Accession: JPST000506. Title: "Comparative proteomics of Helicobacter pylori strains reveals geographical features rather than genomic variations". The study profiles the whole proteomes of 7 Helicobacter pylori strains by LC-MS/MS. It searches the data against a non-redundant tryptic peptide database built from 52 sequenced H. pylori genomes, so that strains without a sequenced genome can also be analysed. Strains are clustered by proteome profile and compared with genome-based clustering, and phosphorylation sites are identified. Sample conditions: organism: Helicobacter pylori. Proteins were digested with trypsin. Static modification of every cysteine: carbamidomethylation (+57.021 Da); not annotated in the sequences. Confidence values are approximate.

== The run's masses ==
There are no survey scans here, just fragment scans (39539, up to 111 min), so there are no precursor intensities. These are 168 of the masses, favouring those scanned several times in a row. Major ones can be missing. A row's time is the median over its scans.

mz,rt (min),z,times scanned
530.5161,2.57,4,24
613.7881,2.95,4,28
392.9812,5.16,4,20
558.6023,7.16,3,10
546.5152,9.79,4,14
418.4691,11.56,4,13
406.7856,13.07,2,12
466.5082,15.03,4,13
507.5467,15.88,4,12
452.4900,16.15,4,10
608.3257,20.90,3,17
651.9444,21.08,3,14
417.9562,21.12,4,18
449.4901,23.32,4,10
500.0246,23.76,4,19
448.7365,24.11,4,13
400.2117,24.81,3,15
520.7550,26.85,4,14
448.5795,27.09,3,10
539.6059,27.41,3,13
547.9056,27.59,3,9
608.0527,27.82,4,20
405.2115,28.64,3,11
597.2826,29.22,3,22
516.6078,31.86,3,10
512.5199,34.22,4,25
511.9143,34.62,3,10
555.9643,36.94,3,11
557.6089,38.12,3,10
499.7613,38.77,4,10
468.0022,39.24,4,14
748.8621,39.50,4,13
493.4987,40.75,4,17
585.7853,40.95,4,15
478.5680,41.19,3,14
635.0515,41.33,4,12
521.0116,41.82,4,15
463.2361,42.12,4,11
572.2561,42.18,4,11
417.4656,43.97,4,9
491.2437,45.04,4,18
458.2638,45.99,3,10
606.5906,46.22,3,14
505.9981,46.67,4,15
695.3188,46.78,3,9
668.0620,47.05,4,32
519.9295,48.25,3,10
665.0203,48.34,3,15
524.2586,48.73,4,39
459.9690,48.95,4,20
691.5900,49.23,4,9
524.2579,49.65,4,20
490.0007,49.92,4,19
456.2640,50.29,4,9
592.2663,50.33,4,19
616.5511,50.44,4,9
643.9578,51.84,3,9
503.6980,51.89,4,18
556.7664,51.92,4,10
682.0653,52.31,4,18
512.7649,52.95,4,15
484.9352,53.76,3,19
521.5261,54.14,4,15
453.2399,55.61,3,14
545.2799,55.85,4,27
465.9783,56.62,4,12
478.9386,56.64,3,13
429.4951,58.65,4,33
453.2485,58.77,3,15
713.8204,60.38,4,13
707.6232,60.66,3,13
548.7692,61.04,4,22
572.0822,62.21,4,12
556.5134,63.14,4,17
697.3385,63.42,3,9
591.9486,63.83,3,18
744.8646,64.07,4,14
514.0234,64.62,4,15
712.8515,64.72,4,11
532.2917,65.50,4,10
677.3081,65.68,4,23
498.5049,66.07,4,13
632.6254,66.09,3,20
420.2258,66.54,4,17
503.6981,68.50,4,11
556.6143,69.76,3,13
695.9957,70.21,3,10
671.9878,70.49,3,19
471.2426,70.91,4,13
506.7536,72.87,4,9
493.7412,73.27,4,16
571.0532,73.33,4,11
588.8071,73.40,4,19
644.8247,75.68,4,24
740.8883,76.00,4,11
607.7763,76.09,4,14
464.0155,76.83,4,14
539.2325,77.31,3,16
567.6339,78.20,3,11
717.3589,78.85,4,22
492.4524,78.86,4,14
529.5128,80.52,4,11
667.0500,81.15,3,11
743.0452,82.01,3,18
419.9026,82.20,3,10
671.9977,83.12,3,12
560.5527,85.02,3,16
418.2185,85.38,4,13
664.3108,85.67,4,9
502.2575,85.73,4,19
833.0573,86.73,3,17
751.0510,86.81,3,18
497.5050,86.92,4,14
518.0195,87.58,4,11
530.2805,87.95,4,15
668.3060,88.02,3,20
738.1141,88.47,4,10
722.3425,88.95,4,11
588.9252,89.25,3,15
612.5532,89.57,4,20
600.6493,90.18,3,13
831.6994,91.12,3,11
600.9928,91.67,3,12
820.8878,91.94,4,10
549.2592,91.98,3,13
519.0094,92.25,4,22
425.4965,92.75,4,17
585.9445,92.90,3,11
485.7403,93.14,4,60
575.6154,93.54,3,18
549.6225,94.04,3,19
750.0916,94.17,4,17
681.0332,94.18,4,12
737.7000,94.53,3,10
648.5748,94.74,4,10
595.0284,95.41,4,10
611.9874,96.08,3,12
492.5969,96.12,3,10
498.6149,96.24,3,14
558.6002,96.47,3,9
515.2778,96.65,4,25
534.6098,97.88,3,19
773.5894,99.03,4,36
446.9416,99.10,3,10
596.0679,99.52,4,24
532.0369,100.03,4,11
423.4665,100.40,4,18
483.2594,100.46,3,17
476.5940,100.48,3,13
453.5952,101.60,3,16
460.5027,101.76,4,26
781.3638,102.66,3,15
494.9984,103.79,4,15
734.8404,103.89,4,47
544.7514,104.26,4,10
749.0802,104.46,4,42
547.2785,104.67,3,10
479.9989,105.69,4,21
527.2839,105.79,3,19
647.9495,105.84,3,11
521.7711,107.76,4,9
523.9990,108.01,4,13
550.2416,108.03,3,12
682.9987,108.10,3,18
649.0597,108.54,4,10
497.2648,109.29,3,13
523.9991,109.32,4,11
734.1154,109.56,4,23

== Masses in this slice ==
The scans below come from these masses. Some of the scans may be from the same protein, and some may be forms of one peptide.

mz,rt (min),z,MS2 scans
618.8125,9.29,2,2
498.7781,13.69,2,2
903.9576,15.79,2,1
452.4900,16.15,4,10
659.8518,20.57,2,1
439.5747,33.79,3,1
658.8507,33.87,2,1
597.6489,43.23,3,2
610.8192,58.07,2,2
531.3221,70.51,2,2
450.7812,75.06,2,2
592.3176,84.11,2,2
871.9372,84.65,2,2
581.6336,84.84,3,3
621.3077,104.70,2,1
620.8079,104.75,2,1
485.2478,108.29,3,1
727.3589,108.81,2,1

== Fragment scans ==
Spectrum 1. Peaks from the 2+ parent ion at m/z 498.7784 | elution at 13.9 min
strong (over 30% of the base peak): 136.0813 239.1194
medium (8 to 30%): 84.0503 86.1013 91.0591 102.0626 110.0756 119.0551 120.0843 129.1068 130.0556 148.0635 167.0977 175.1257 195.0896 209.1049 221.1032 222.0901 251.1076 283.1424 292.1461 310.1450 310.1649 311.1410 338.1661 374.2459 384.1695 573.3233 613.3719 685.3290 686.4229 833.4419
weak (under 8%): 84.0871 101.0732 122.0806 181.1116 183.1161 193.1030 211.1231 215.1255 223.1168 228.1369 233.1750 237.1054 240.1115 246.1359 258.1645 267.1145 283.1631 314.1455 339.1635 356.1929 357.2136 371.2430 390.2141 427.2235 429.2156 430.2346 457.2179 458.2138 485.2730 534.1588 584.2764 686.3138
ID: YFLAQNLK [30%] or YFIAQNLK [30%] or YFIAQNIK [30%]
Leucine and isoleucine cannot be told apart here.
Annotation for the leading candidate: y3 at 374.2459 | y5 at 573.3233 | y6 at 686.4229 | b2 at 311.1410 | y3-NH3 at 357.2136 | y4-NH3 at 485.2730 | b7-NH3 at 833.4419 | a2 at 283.1424 | immonium Q at 101.0732

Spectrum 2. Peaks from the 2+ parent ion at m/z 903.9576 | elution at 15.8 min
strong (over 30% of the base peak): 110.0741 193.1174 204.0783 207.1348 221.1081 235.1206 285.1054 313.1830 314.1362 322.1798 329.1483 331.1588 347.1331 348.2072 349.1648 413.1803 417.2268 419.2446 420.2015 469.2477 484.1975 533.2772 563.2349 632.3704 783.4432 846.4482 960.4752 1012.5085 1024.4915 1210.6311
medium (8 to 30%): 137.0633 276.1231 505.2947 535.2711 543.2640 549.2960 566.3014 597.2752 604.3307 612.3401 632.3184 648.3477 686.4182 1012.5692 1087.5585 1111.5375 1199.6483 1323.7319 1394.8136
ID: HM(+15.99)QALVVDNPHLAFAK [90%]
Annotation: y6 at 686.4182 | y7 at 783.4432 | y9 at 1012.5085 | y11 at 1210.6311 | y12 at 1323.7319 | y13 at 1394.8136 | b2 at 285.1054 | b4 at 484.1975 | b5 at 597.2752 | b9 at 1024.4915 | y4-NH3 at 419.2446 | b3-CH4SO at 349.1648 | b4-CH4SO at 420.2015 | b5-CH4SO at 533.2772 | b8-CH4SO at 846.4482 | b9-CH4SO at 960.4752 | int QAL at 313.1830 | int VDN at 329.1483 | int M(+15.99)QA at 347.1331 | int PHL at 348.2072 | int HLAF at 469.2477 | int PHLAF at 566.3014 | immonium H at 110.0741

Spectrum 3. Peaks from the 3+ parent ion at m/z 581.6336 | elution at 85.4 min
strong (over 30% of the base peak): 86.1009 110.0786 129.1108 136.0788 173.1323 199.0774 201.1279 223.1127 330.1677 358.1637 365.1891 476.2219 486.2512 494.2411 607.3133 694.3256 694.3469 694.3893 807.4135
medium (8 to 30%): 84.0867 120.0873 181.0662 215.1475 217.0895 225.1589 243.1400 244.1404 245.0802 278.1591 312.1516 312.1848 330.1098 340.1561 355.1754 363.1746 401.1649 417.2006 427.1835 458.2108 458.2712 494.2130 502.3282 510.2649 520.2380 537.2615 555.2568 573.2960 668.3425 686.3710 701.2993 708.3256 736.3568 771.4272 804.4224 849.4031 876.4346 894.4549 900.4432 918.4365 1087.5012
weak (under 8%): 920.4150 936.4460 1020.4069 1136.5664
ID: IKDELSYSLSLESMK [99%]
Annotation: y2 at 278.1591 | y3 at 365.1891 | y4 at 494.2411 | y5 at 607.3133 | y6 at 694.3469 | y7 at 807.4135 | y8 at 894.4549 | b4 at 486.2512 | b6 at 686.3710 | b7 at 849.4031 | b8 at 936.4460 | b10 at 1136.5664 | y4-H2O at 476.2219 | y8-H2O at 876.4346 | b2-NH3 at 225.1589 | b6-H2O at 668.3425 | b8-H2O at 918.4365 | int ELS-H2O at 312.1516 | int ELS at 330.1677 | int DEL at 358.1637 | int SLES at 417.2006

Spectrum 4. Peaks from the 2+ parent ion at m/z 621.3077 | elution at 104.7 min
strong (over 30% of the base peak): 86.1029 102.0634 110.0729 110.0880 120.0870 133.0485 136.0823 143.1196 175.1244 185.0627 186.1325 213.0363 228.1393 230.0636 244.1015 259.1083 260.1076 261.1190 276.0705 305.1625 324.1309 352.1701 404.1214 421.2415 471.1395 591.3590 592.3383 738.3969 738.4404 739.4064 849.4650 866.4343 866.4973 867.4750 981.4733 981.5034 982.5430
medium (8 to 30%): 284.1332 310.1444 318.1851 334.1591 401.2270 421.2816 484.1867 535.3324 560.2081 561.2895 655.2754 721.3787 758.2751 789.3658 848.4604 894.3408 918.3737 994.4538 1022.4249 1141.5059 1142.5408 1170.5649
ID: VCDQFGLVFR as its M+1 isotope [99%]
Annotation: y1 at 175.1244 | y3 at 421.2415 | y5 at 591.3590 | y6 at 738.4404 | y7 at 866.4973 | y8 at 981.5034 | y9 at 1141.5059 | b2 at 260.1076 | y2-NH3 at 305.1625 | y6-NH3 at 721.3787 | y7-NH3 at 849.4650 | int FGL at 318.1851 | int CDQ at 404.1214

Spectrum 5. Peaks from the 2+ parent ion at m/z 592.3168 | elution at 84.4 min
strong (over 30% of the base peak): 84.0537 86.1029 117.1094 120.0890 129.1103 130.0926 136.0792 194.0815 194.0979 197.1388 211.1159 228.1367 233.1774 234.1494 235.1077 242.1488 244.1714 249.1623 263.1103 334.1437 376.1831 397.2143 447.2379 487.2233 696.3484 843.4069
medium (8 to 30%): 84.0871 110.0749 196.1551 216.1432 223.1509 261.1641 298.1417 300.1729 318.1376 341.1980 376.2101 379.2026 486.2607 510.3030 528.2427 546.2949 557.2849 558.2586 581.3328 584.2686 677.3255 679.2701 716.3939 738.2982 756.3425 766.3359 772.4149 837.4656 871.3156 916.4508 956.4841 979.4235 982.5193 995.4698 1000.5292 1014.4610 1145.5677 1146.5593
ID: VQIFDAIYSK [99%]
Annotation: y2 at 234.1494 | y3 at 397.2143 | y4 at 510.3030 | y5 at 581.3328 | y6 at 696.3484 | y7 at 843.4069 | y8 at 956.4841 | b2 at 228.1367 | y2-H2O at 216.1432 | y3-H2O at 379.2026 | b2-NH3 at 211.1159 | int FDA at 334.1437 | immonium Y at 136.0792

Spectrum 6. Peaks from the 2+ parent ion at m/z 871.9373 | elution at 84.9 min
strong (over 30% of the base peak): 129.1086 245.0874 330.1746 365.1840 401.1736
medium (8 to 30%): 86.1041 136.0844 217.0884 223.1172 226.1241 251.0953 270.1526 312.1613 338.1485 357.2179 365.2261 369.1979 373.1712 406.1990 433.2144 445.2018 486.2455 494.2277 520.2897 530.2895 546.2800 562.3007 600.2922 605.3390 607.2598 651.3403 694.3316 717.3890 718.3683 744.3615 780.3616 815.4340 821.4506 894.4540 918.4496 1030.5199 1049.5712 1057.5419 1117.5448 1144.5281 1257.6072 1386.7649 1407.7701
Same neutral mass as scan 3, in a different charge state. The peaks in common include that scan's b4, y3, y6 and y8.
ID: IKDELSYSLSLESMK [99%]
Annotation: y3 at 365.1840 | y4 at 494.2277 | y6 at 694.3316 | y8 at 894.4540 | y9 at 1057.5419 | y10 at 1144.5281 | y11 at 1257.6072 | y14++ at 815.4340 | b3 at 357.2179 | b4 at 486.2455 | b9 at 1049.5712 | b8-H2O at 918.4496 | int KDE at 373.1712

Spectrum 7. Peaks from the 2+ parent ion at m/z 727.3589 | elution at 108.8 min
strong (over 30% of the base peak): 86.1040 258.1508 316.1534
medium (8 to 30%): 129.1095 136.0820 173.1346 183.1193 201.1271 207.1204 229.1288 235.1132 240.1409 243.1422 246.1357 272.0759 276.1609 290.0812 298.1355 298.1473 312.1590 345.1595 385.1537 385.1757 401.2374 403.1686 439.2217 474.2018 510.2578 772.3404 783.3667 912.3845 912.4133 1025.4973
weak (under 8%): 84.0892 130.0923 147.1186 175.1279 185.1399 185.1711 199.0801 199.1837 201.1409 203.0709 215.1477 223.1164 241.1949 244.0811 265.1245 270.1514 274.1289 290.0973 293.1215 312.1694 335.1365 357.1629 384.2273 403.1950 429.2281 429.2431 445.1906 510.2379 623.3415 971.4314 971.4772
ID: ISDLIECIAYEK [99%]
Annotation: y1 at 147.1186 | y2 at 276.1609 | y3 at 439.2217 | y4 at 510.2578 | y5 at 623.3415 | y6 at 783.3667 | y7 at 912.4133 | y8 at 1025.4973 | b2 at 201.1271 | b3 at 316.1534 | b4 at 429.2281 | y2-H2O at 258.1508 | b2-H2O at 183.1193 | b3-H2O at 298.1355 | a2 at 173.1346 | a4 at 401.2374 | int CIA at 345.1595 | int IEC-H2O at 385.1537 | int IEC at 403.1686 | int SDLI at 429.2431 | int ECIA at 474.2018

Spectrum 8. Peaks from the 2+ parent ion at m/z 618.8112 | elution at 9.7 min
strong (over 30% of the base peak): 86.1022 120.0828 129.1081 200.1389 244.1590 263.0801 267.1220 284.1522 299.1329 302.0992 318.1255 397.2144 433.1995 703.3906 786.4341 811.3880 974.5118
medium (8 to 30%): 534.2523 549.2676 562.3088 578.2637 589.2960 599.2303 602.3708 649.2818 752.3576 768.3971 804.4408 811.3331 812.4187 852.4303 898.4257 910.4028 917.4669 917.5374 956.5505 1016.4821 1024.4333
ID: DM(+15.99)GITTNLISR [99%]
Annotation: y5 at 602.3708 | y6 at 703.3906 | y7 at 804.4408 | y8 at 917.5374 | b2 at 263.0801 | y7-H2O at 786.4341 | y9-H2O at 956.5505

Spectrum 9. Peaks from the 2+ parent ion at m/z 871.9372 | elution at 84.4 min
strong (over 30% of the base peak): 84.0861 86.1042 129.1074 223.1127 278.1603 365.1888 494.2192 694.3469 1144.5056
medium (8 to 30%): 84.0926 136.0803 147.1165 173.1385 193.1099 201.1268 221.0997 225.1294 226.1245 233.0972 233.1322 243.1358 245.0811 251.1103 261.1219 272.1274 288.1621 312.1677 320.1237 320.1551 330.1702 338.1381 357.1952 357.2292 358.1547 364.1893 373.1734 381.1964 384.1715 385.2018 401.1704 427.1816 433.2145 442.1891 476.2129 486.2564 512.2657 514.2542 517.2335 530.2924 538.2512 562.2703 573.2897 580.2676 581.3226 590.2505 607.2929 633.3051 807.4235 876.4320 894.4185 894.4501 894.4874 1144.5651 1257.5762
The same precursor as scan 6. The peaks in common include that scan's b4, y3, y4, y6 and y8.
ID: IKDELSYSLSLESMK [98%]
Annotation: y1 at 147.1165 | y2 at 278.1603 | y3 at 365.1888 | y4 at 494.2192 | y5 at 607.2929 | y6 at 694.3469 | y7 at 807.4235 | y8 at 894.4501 | y10 at 1144.5651 | b4 at 486.2564 | y2-NH3 at 261.1219 | y4-H2O at 476.2129 | y8-H2O at 876.4320 | b5-H2O at 581.3226 | int SYS-H2O at 320.1237 | int ELS at 330.1702 | int SYS at 338.1381 | int LSY at 364.1893 | int KDE at 373.1734

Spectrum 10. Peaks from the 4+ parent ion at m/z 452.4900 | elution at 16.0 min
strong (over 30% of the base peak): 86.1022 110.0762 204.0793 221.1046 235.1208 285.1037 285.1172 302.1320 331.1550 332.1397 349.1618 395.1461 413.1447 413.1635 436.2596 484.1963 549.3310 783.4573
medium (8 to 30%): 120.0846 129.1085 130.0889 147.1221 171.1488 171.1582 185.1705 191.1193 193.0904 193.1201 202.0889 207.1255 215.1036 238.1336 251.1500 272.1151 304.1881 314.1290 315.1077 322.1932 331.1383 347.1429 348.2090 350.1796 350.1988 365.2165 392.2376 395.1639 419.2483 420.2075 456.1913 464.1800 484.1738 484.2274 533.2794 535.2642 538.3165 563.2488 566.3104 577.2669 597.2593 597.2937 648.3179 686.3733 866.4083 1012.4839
The same neutral mass as scan 2, in a different charge state and at about the same time. Shared peaks include that scan's b2, b4 and y7.
ID: HM(+15.99)QALVVDNPHLAFAK [99%]
Annotation: y3 at 365.2165 | y4 at 436.2596 | y5 at 549.3310 | y6 at 686.3733 | y7 at 783.4573 | y7++ at 392.2376 | y9 at 1012.4839 | b2 at 285.1037 | b3 at 413.1635 | b4 at 484.1963 | b5 at 597.2937 | b11+++ at 420.2075 | y1-NH3 at 130.0889 | y4-NH3 at 419.2483 | b2-CH4SO at 221.1046 | b3-CH4SO at 349.1618 | b3-H2O at 395.1461 | b5-CH4SO at 533.2794 | a1 at 110.0762 | int HLA at 322.1932 | int M(+15.99)QA at 347.1429 | int PHL at 348.2090 | int PHLAF at 566.3104 | immonium F at 120.0846

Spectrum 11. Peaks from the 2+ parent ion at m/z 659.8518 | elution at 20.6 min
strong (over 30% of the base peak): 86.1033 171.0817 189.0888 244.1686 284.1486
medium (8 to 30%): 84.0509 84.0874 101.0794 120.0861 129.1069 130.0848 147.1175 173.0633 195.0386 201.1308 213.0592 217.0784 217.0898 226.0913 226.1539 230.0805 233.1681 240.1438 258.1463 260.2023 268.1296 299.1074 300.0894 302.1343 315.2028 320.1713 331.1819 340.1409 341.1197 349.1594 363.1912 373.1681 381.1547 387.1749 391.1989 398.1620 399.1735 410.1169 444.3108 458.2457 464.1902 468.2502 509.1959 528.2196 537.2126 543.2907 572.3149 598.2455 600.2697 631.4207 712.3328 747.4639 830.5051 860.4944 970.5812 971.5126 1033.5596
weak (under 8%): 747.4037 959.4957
ID: DGIGTQGYVLAPK [90%]
Annotation: y1 at 147.1175 | y2 at 244.1686 | y3 at 315.2028 | y7 at 747.4639 | y10 at 1033.5596 | b2 at 173.0633 | y1-H2O at 129.1069 | y1-NH3 at 130.0848 | y2-H2O at 226.1539 | y9-NH3 at 959.4957 | b3-H2O at 268.1296 | a3 at 258.1463

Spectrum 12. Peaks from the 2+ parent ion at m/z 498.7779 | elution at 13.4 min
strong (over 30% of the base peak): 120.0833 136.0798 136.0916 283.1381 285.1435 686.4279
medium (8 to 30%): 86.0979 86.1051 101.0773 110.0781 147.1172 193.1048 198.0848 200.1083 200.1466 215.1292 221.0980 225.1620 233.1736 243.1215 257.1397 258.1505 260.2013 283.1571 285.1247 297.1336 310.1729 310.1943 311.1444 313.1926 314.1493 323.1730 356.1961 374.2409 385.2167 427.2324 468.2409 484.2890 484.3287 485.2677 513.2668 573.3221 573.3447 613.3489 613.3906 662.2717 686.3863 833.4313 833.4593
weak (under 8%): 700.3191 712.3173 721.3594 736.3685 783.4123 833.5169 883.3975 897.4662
ID: YFLAQNLK [35%] or YFIAQNLK [30%] or YFIAQNIK [30%]
Leucine and isoleucine cannot be told apart here.
Annotation for the leading candidate: y1 at 147.1172 | y2 at 260.2013 | y3 at 374.2409 | y5 at 573.3447 | y6 at 686.4279 | y7 at 833.5169 | b2 at 311.1444 | y4-H2O at 484.2890 | y4-NH3 at 485.2677 | b7-NH3 at 833.4313 | a1 at 136.0798 | int LAQ at 313.1926 | int AQN at 314.1493 | int QNL at 356.1961 | int LAQN at 427.2324 | immonium L/I at 86.0979 | immonium F at 120.0833

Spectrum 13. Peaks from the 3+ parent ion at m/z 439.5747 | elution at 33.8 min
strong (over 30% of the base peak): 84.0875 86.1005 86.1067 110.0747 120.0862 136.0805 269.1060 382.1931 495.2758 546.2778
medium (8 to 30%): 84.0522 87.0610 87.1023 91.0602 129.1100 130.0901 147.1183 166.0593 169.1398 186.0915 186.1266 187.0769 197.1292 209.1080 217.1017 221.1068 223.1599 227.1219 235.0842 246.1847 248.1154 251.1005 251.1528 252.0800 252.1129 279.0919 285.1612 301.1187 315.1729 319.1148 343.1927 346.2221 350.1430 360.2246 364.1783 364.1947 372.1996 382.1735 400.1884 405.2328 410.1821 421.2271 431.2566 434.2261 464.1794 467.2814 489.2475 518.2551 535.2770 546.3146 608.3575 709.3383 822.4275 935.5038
ID: LMHLLYDANVK [99%]
Annotation: y1 at 147.1183 | y2 at 246.1847 | y3 at 360.2246 | y4 at 431.2566 | y5 at 546.2778 | y6 at 709.3383 | y7 at 822.4275 | y8 at 935.5038 | b3 at 382.1931 | b4 at 495.2758 | b5 at 608.3575 | y1-NH3 at 130.0901 | y3-NH3 at 343.1927 | b2-H2O at 227.1219 | b3-H2O at 364.1783 | a4 at 467.2814 | int DAN at 301.1187 | int DANV at 400.1884 | int YDAN at 464.1794

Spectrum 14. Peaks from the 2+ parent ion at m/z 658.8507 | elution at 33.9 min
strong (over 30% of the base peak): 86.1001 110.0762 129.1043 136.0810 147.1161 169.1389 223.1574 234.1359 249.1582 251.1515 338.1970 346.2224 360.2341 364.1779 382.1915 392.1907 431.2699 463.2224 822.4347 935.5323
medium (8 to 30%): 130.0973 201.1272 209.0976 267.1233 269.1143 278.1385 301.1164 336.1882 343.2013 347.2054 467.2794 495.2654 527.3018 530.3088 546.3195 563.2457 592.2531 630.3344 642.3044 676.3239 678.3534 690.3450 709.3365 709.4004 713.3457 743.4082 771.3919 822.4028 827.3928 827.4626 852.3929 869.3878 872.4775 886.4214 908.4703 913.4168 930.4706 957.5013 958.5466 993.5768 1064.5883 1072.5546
Same neutral mass as scan 13, in a different charge state and at about the same time. The peaks in common include scan 13's b3, b4, y1, y3, y6 and y7.
ID: LMHLLYDANVK [99%]
Annotation: y1 at 147.1161 | y3 at 360.2341 | y4 at 431.2699 | y6 at 709.3365 | y7 at 822.4347 | y8 at 935.5323 | y9 at 1072.5546 | b3 at 382.1915 | b4 at 495.2654 | b6 at 771.3919 | b7 at 886.4214 | b8 at 957.5013 | y1-H2O at 129.1043 | y3-NH3 at 343.2013 | b3-H2O at 364.1779 | a4 at 467.2794 | int DAN at 301.1164 | int LYDA at 463.2224 | int HLLY at 527.3018

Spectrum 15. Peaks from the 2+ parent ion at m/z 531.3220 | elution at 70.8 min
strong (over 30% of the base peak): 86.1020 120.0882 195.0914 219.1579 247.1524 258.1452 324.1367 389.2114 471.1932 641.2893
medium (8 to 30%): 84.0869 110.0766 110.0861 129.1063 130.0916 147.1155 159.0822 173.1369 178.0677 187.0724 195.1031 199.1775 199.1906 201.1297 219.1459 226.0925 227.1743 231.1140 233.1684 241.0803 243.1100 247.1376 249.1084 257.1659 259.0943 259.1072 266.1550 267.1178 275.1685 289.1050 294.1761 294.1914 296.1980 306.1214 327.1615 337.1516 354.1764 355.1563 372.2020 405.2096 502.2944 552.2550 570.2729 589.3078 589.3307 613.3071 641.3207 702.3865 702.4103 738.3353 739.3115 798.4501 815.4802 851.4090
ID: VFIISLNQK [99%]
Annotation: y1 at 147.1155 | y2 at 275.1685 | y3 at 389.2114 | y4 at 502.2944 | y5 at 589.3307 | y6 at 702.4103 | y7 at 815.4802 | b2 at 247.1376 | y2-NH3 at 258.1452 | y7-NH3 at 798.4501 | a2 at 219.1459
Probable second peptide in the scan: GHEFVAVIGEEEFK (3+, m/z 530.93): y2 at 294.1761 | b4 at 471.1932 | y4 at 552.2550 | y6 at 738.3353 | y7 at 851.4090

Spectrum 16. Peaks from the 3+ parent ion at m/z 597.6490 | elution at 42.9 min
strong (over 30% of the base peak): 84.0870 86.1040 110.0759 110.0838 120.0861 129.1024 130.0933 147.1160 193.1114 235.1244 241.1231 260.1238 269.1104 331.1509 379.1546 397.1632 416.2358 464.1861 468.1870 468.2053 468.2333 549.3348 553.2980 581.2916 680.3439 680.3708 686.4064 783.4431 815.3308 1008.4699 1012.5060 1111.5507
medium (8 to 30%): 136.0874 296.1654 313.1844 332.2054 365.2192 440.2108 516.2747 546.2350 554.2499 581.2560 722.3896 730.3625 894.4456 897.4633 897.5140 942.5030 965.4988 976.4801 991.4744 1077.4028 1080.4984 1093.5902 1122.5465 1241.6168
Compared with scan 2, this peptide measures about 15.98 Da lighter. Shared peaks include scan 2's y6, y7 and y9. Moved by the same mass: that scan's b5 to 581.2916.
ID: HMQALVVDNPHLAFAK [99%]
Annotation: y1 at 147.1160 | y3 at 365.2192 | y5 at 549.3348 | y6 at 686.4064 | y7 at 783.4431 | y8 at 897.5140 | y9 at 1012.5060 | y10 at 1111.5507 | b2 at 269.1104 | b3 at 397.1632 | b4 at 468.2053 | b5 at 581.2916 | b6 at 680.3439 | b8 at 894.4456 | b9 at 1008.4699 | b10++ at 553.2980 | y1-H2O at 129.1024 | y10-H2O at 1093.5902 | b3-H2O at 379.1546 | b9-NH3 at 991.4744 | a4 at 440.2108 | int QAL at 313.1844 | int DNPH at 464.1861

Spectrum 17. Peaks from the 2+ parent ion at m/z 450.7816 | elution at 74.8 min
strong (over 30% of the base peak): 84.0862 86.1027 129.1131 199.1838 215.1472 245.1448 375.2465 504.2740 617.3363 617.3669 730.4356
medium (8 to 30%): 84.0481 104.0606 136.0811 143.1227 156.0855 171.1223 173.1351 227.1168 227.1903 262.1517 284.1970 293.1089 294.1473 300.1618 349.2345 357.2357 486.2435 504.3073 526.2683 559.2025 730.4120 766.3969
ID: GLLLELSR [99%]
Annotation: y2 at 262.1517 | y3 at 375.2465 | y4 at 504.2740 | y5 at 617.3669 | y6 at 730.4356 | b3 at 284.1970 | y3-H2O at 357.2357 | a2 at 143.1227 | immonium R at 129.1131

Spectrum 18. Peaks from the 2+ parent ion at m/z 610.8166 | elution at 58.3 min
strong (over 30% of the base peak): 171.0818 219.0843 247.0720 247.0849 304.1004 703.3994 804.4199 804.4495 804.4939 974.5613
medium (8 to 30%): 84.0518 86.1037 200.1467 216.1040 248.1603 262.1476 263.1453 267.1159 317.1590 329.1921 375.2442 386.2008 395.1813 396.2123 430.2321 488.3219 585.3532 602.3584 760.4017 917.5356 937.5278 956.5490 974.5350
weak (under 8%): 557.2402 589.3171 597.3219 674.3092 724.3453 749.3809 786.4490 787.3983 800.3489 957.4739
Relative to scan 8, the neutral mass is about 15.99 Da lighter. Shared peaks include that scan's y5, y6, y7 and y8.
ID: DMGITTNLISR [99%]
Annotation: y2 at 262.1476 | y3 at 375.2442 | y4 at 488.3219 | y5 at 602.3584 | y6 at 703.3994 | y7 at 804.4495 | y8 at 917.5356 | y9 at 974.5613 | b2 at 247.0720 | b3 at 304.1004 | y5-NH3 at 585.3532 | y7-H2O at 786.4490 | y7-NH3 at 787.3983 | y9-H2O at 956.5490 | a2 at 219.0843 | int ITTN at 430.2321

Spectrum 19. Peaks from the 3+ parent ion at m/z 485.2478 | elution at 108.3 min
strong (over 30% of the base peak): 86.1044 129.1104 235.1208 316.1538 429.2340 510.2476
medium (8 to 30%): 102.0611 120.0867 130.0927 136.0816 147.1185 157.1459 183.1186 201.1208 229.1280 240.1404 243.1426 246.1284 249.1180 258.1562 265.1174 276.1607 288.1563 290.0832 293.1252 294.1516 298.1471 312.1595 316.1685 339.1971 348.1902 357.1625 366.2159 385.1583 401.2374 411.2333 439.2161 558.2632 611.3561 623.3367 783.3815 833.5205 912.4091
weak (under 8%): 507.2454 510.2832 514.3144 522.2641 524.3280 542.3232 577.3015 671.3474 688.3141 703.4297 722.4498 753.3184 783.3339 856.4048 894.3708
Same neutral mass as scan 7, in a different charge state. Recurring here: scan 7's b4, y1, y2, y3, y4, y5, y6 and y7.
ID: ISDLIECIAYEK [99%]
Annotation: y1 at 147.1185 | y2 at 276.1607 | y3 at 439.2161 | y4 at 510.2476 | y5 at 623.3367 | y6 at 783.3815 | y7 at 912.4091 | b2 at 201.1208 | b3 at 316.1538 | b4 at 429.2340 | b5 at 542.3232 | b6 at 671.3474 | y7-H2O at 894.3708 | b2-H2O at 183.1186 | b3-H2O at 298.1471 | b4-H2O at 411.2333 | b5-H2O at 524.3280 | a3 at 288.1563 | a4 at 401.2374 | a5 at 514.3144 | int IAY at 348.1902

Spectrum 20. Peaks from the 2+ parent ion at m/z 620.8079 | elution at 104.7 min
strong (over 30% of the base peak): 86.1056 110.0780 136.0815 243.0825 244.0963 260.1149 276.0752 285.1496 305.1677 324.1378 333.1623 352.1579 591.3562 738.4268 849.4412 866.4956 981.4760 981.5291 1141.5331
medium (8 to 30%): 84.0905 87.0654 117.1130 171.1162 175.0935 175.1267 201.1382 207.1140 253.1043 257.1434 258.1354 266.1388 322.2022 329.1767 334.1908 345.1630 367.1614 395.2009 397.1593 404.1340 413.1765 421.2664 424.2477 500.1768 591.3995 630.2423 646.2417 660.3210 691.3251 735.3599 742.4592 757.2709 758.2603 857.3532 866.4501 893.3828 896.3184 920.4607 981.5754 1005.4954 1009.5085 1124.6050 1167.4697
ID: VCDQFGLVFR [99%]
Annotation: y1 at 175.1267 | y2 at 322.2022 | y3 at 421.2664 | y5 at 591.3562 | y6 at 738.4268 | y7 at 866.4956 | y8 at 981.5291 | y9 at 1141.5331 | b2 at 260.1149 | y2-NH3 at 305.1677 | y7-NH3 at 849.4412 | int QFG at 333.1623

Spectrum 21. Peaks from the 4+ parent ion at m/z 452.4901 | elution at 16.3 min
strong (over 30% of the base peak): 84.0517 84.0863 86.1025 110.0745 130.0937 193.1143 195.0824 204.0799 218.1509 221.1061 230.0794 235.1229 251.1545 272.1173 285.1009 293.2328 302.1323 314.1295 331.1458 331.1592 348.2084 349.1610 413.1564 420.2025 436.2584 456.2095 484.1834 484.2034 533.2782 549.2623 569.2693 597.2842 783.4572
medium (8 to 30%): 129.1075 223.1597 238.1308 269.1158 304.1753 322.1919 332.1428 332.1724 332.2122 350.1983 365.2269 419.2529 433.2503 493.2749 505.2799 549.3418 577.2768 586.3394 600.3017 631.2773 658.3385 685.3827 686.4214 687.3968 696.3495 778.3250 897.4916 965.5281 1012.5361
The same precursor as scan 10 and at about the same time. Shared peaks include scan 10's b2, b3, b4, b5, b11+++, y4, y5 and y7.
ID: HM(+15.99)QALVVDNPHLAFAK [99%]
Annotation: y2 at 218.1509 | y3 at 365.2269 | y4 at 436.2584 | y5 at 549.3418 | y6 at 686.4214 | y7 at 783.4572 | y8 at 897.4916 | y9 at 1012.5361 | b2 at 285.1009 | b3 at 413.1564 | b4 at 484.2034 | b5 at 597.2842 | b6 at 696.3495 | b11+++ at 420.2025 | b2-CH4SO at 221.1061 | b3-CH4SO at 349.1610 | b5-CH4SO at 533.2782 | a1 at 110.0745 | a4 at 456.2095 | int HLA at 322.1919 | int PHL at 348.2084

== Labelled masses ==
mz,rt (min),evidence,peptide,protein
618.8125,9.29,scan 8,DM(+15.99)GITTNLISR,Glycosyltransferase family 25 protein (A0A7K1P113)
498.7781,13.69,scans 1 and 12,YFLAQNLK (I or L uncertain),a variant or close relative of Glycosyltransferase family 25 protein (A0A7K1P113)
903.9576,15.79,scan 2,HM(+15.99)QALVVDNPHLAFAK,a variant or close relative of lpxD
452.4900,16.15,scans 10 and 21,HM(+15.99)QALVVDNPHLAFAK,a variant or close relative of lpxD
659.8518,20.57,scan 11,DGIGTQGYVLAPK,a variant or close relative of Glycosyltransferase family 25 protein (A0A7K1P113)
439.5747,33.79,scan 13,LMHLLYDANVK,Glycosyltransferase family 25 protein (A0A7K1P113)
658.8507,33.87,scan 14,LMHLLYDANVK,Glycosyltransferase family 25 protein (A0A7K1P113)
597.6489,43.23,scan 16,HMQALVVDNPHLAFAK,a variant or close relative of lpxD
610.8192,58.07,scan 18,DMGITTNLISR,Glycosyltransferase family 25 protein (A0A7K1P113)
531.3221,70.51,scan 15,VFIISLNQK,Glycosyltransferase family 25 protein (A0A7K1P113)
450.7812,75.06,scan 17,GLLLELSR,nusA
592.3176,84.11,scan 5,VQIFDAIYSK,a variant or close relative of Glycosyltransferase family 25 protein (A0A7K1P113)
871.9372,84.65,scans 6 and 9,IKDELSYSLSLESMK,nusA
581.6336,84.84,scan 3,IKDELSYSLSLESMK,nusA
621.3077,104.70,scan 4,VCDQFGLVFR as its M+1 isotope,Glycosyltransferase family 25 protein (A0A7K1P113)
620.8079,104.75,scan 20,VCDQFGLVFR,Glycosyltransferase family 25 protein (A0A7K1P113)
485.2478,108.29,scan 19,ISDLIECIAYEK,nusA
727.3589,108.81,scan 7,ISDLIECIAYEK,nusA

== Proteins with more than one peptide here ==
- Scans 1, 4, 5, 8, 11, 12, 13, 14, 15, 18 and 20: 7 peptides of Glycosyltransferase family 25 protein (F7218_04730, A0A7K1P113) or of its close relatives.
- Scans 3, 6, 7, 9, 17 and 19: 3 peptides of Transcription termination/antitermination protein NusA (nusA, Q9ZJA6). These scans cover residues 4-15, 91-105 and 195-202 of its 395 residues.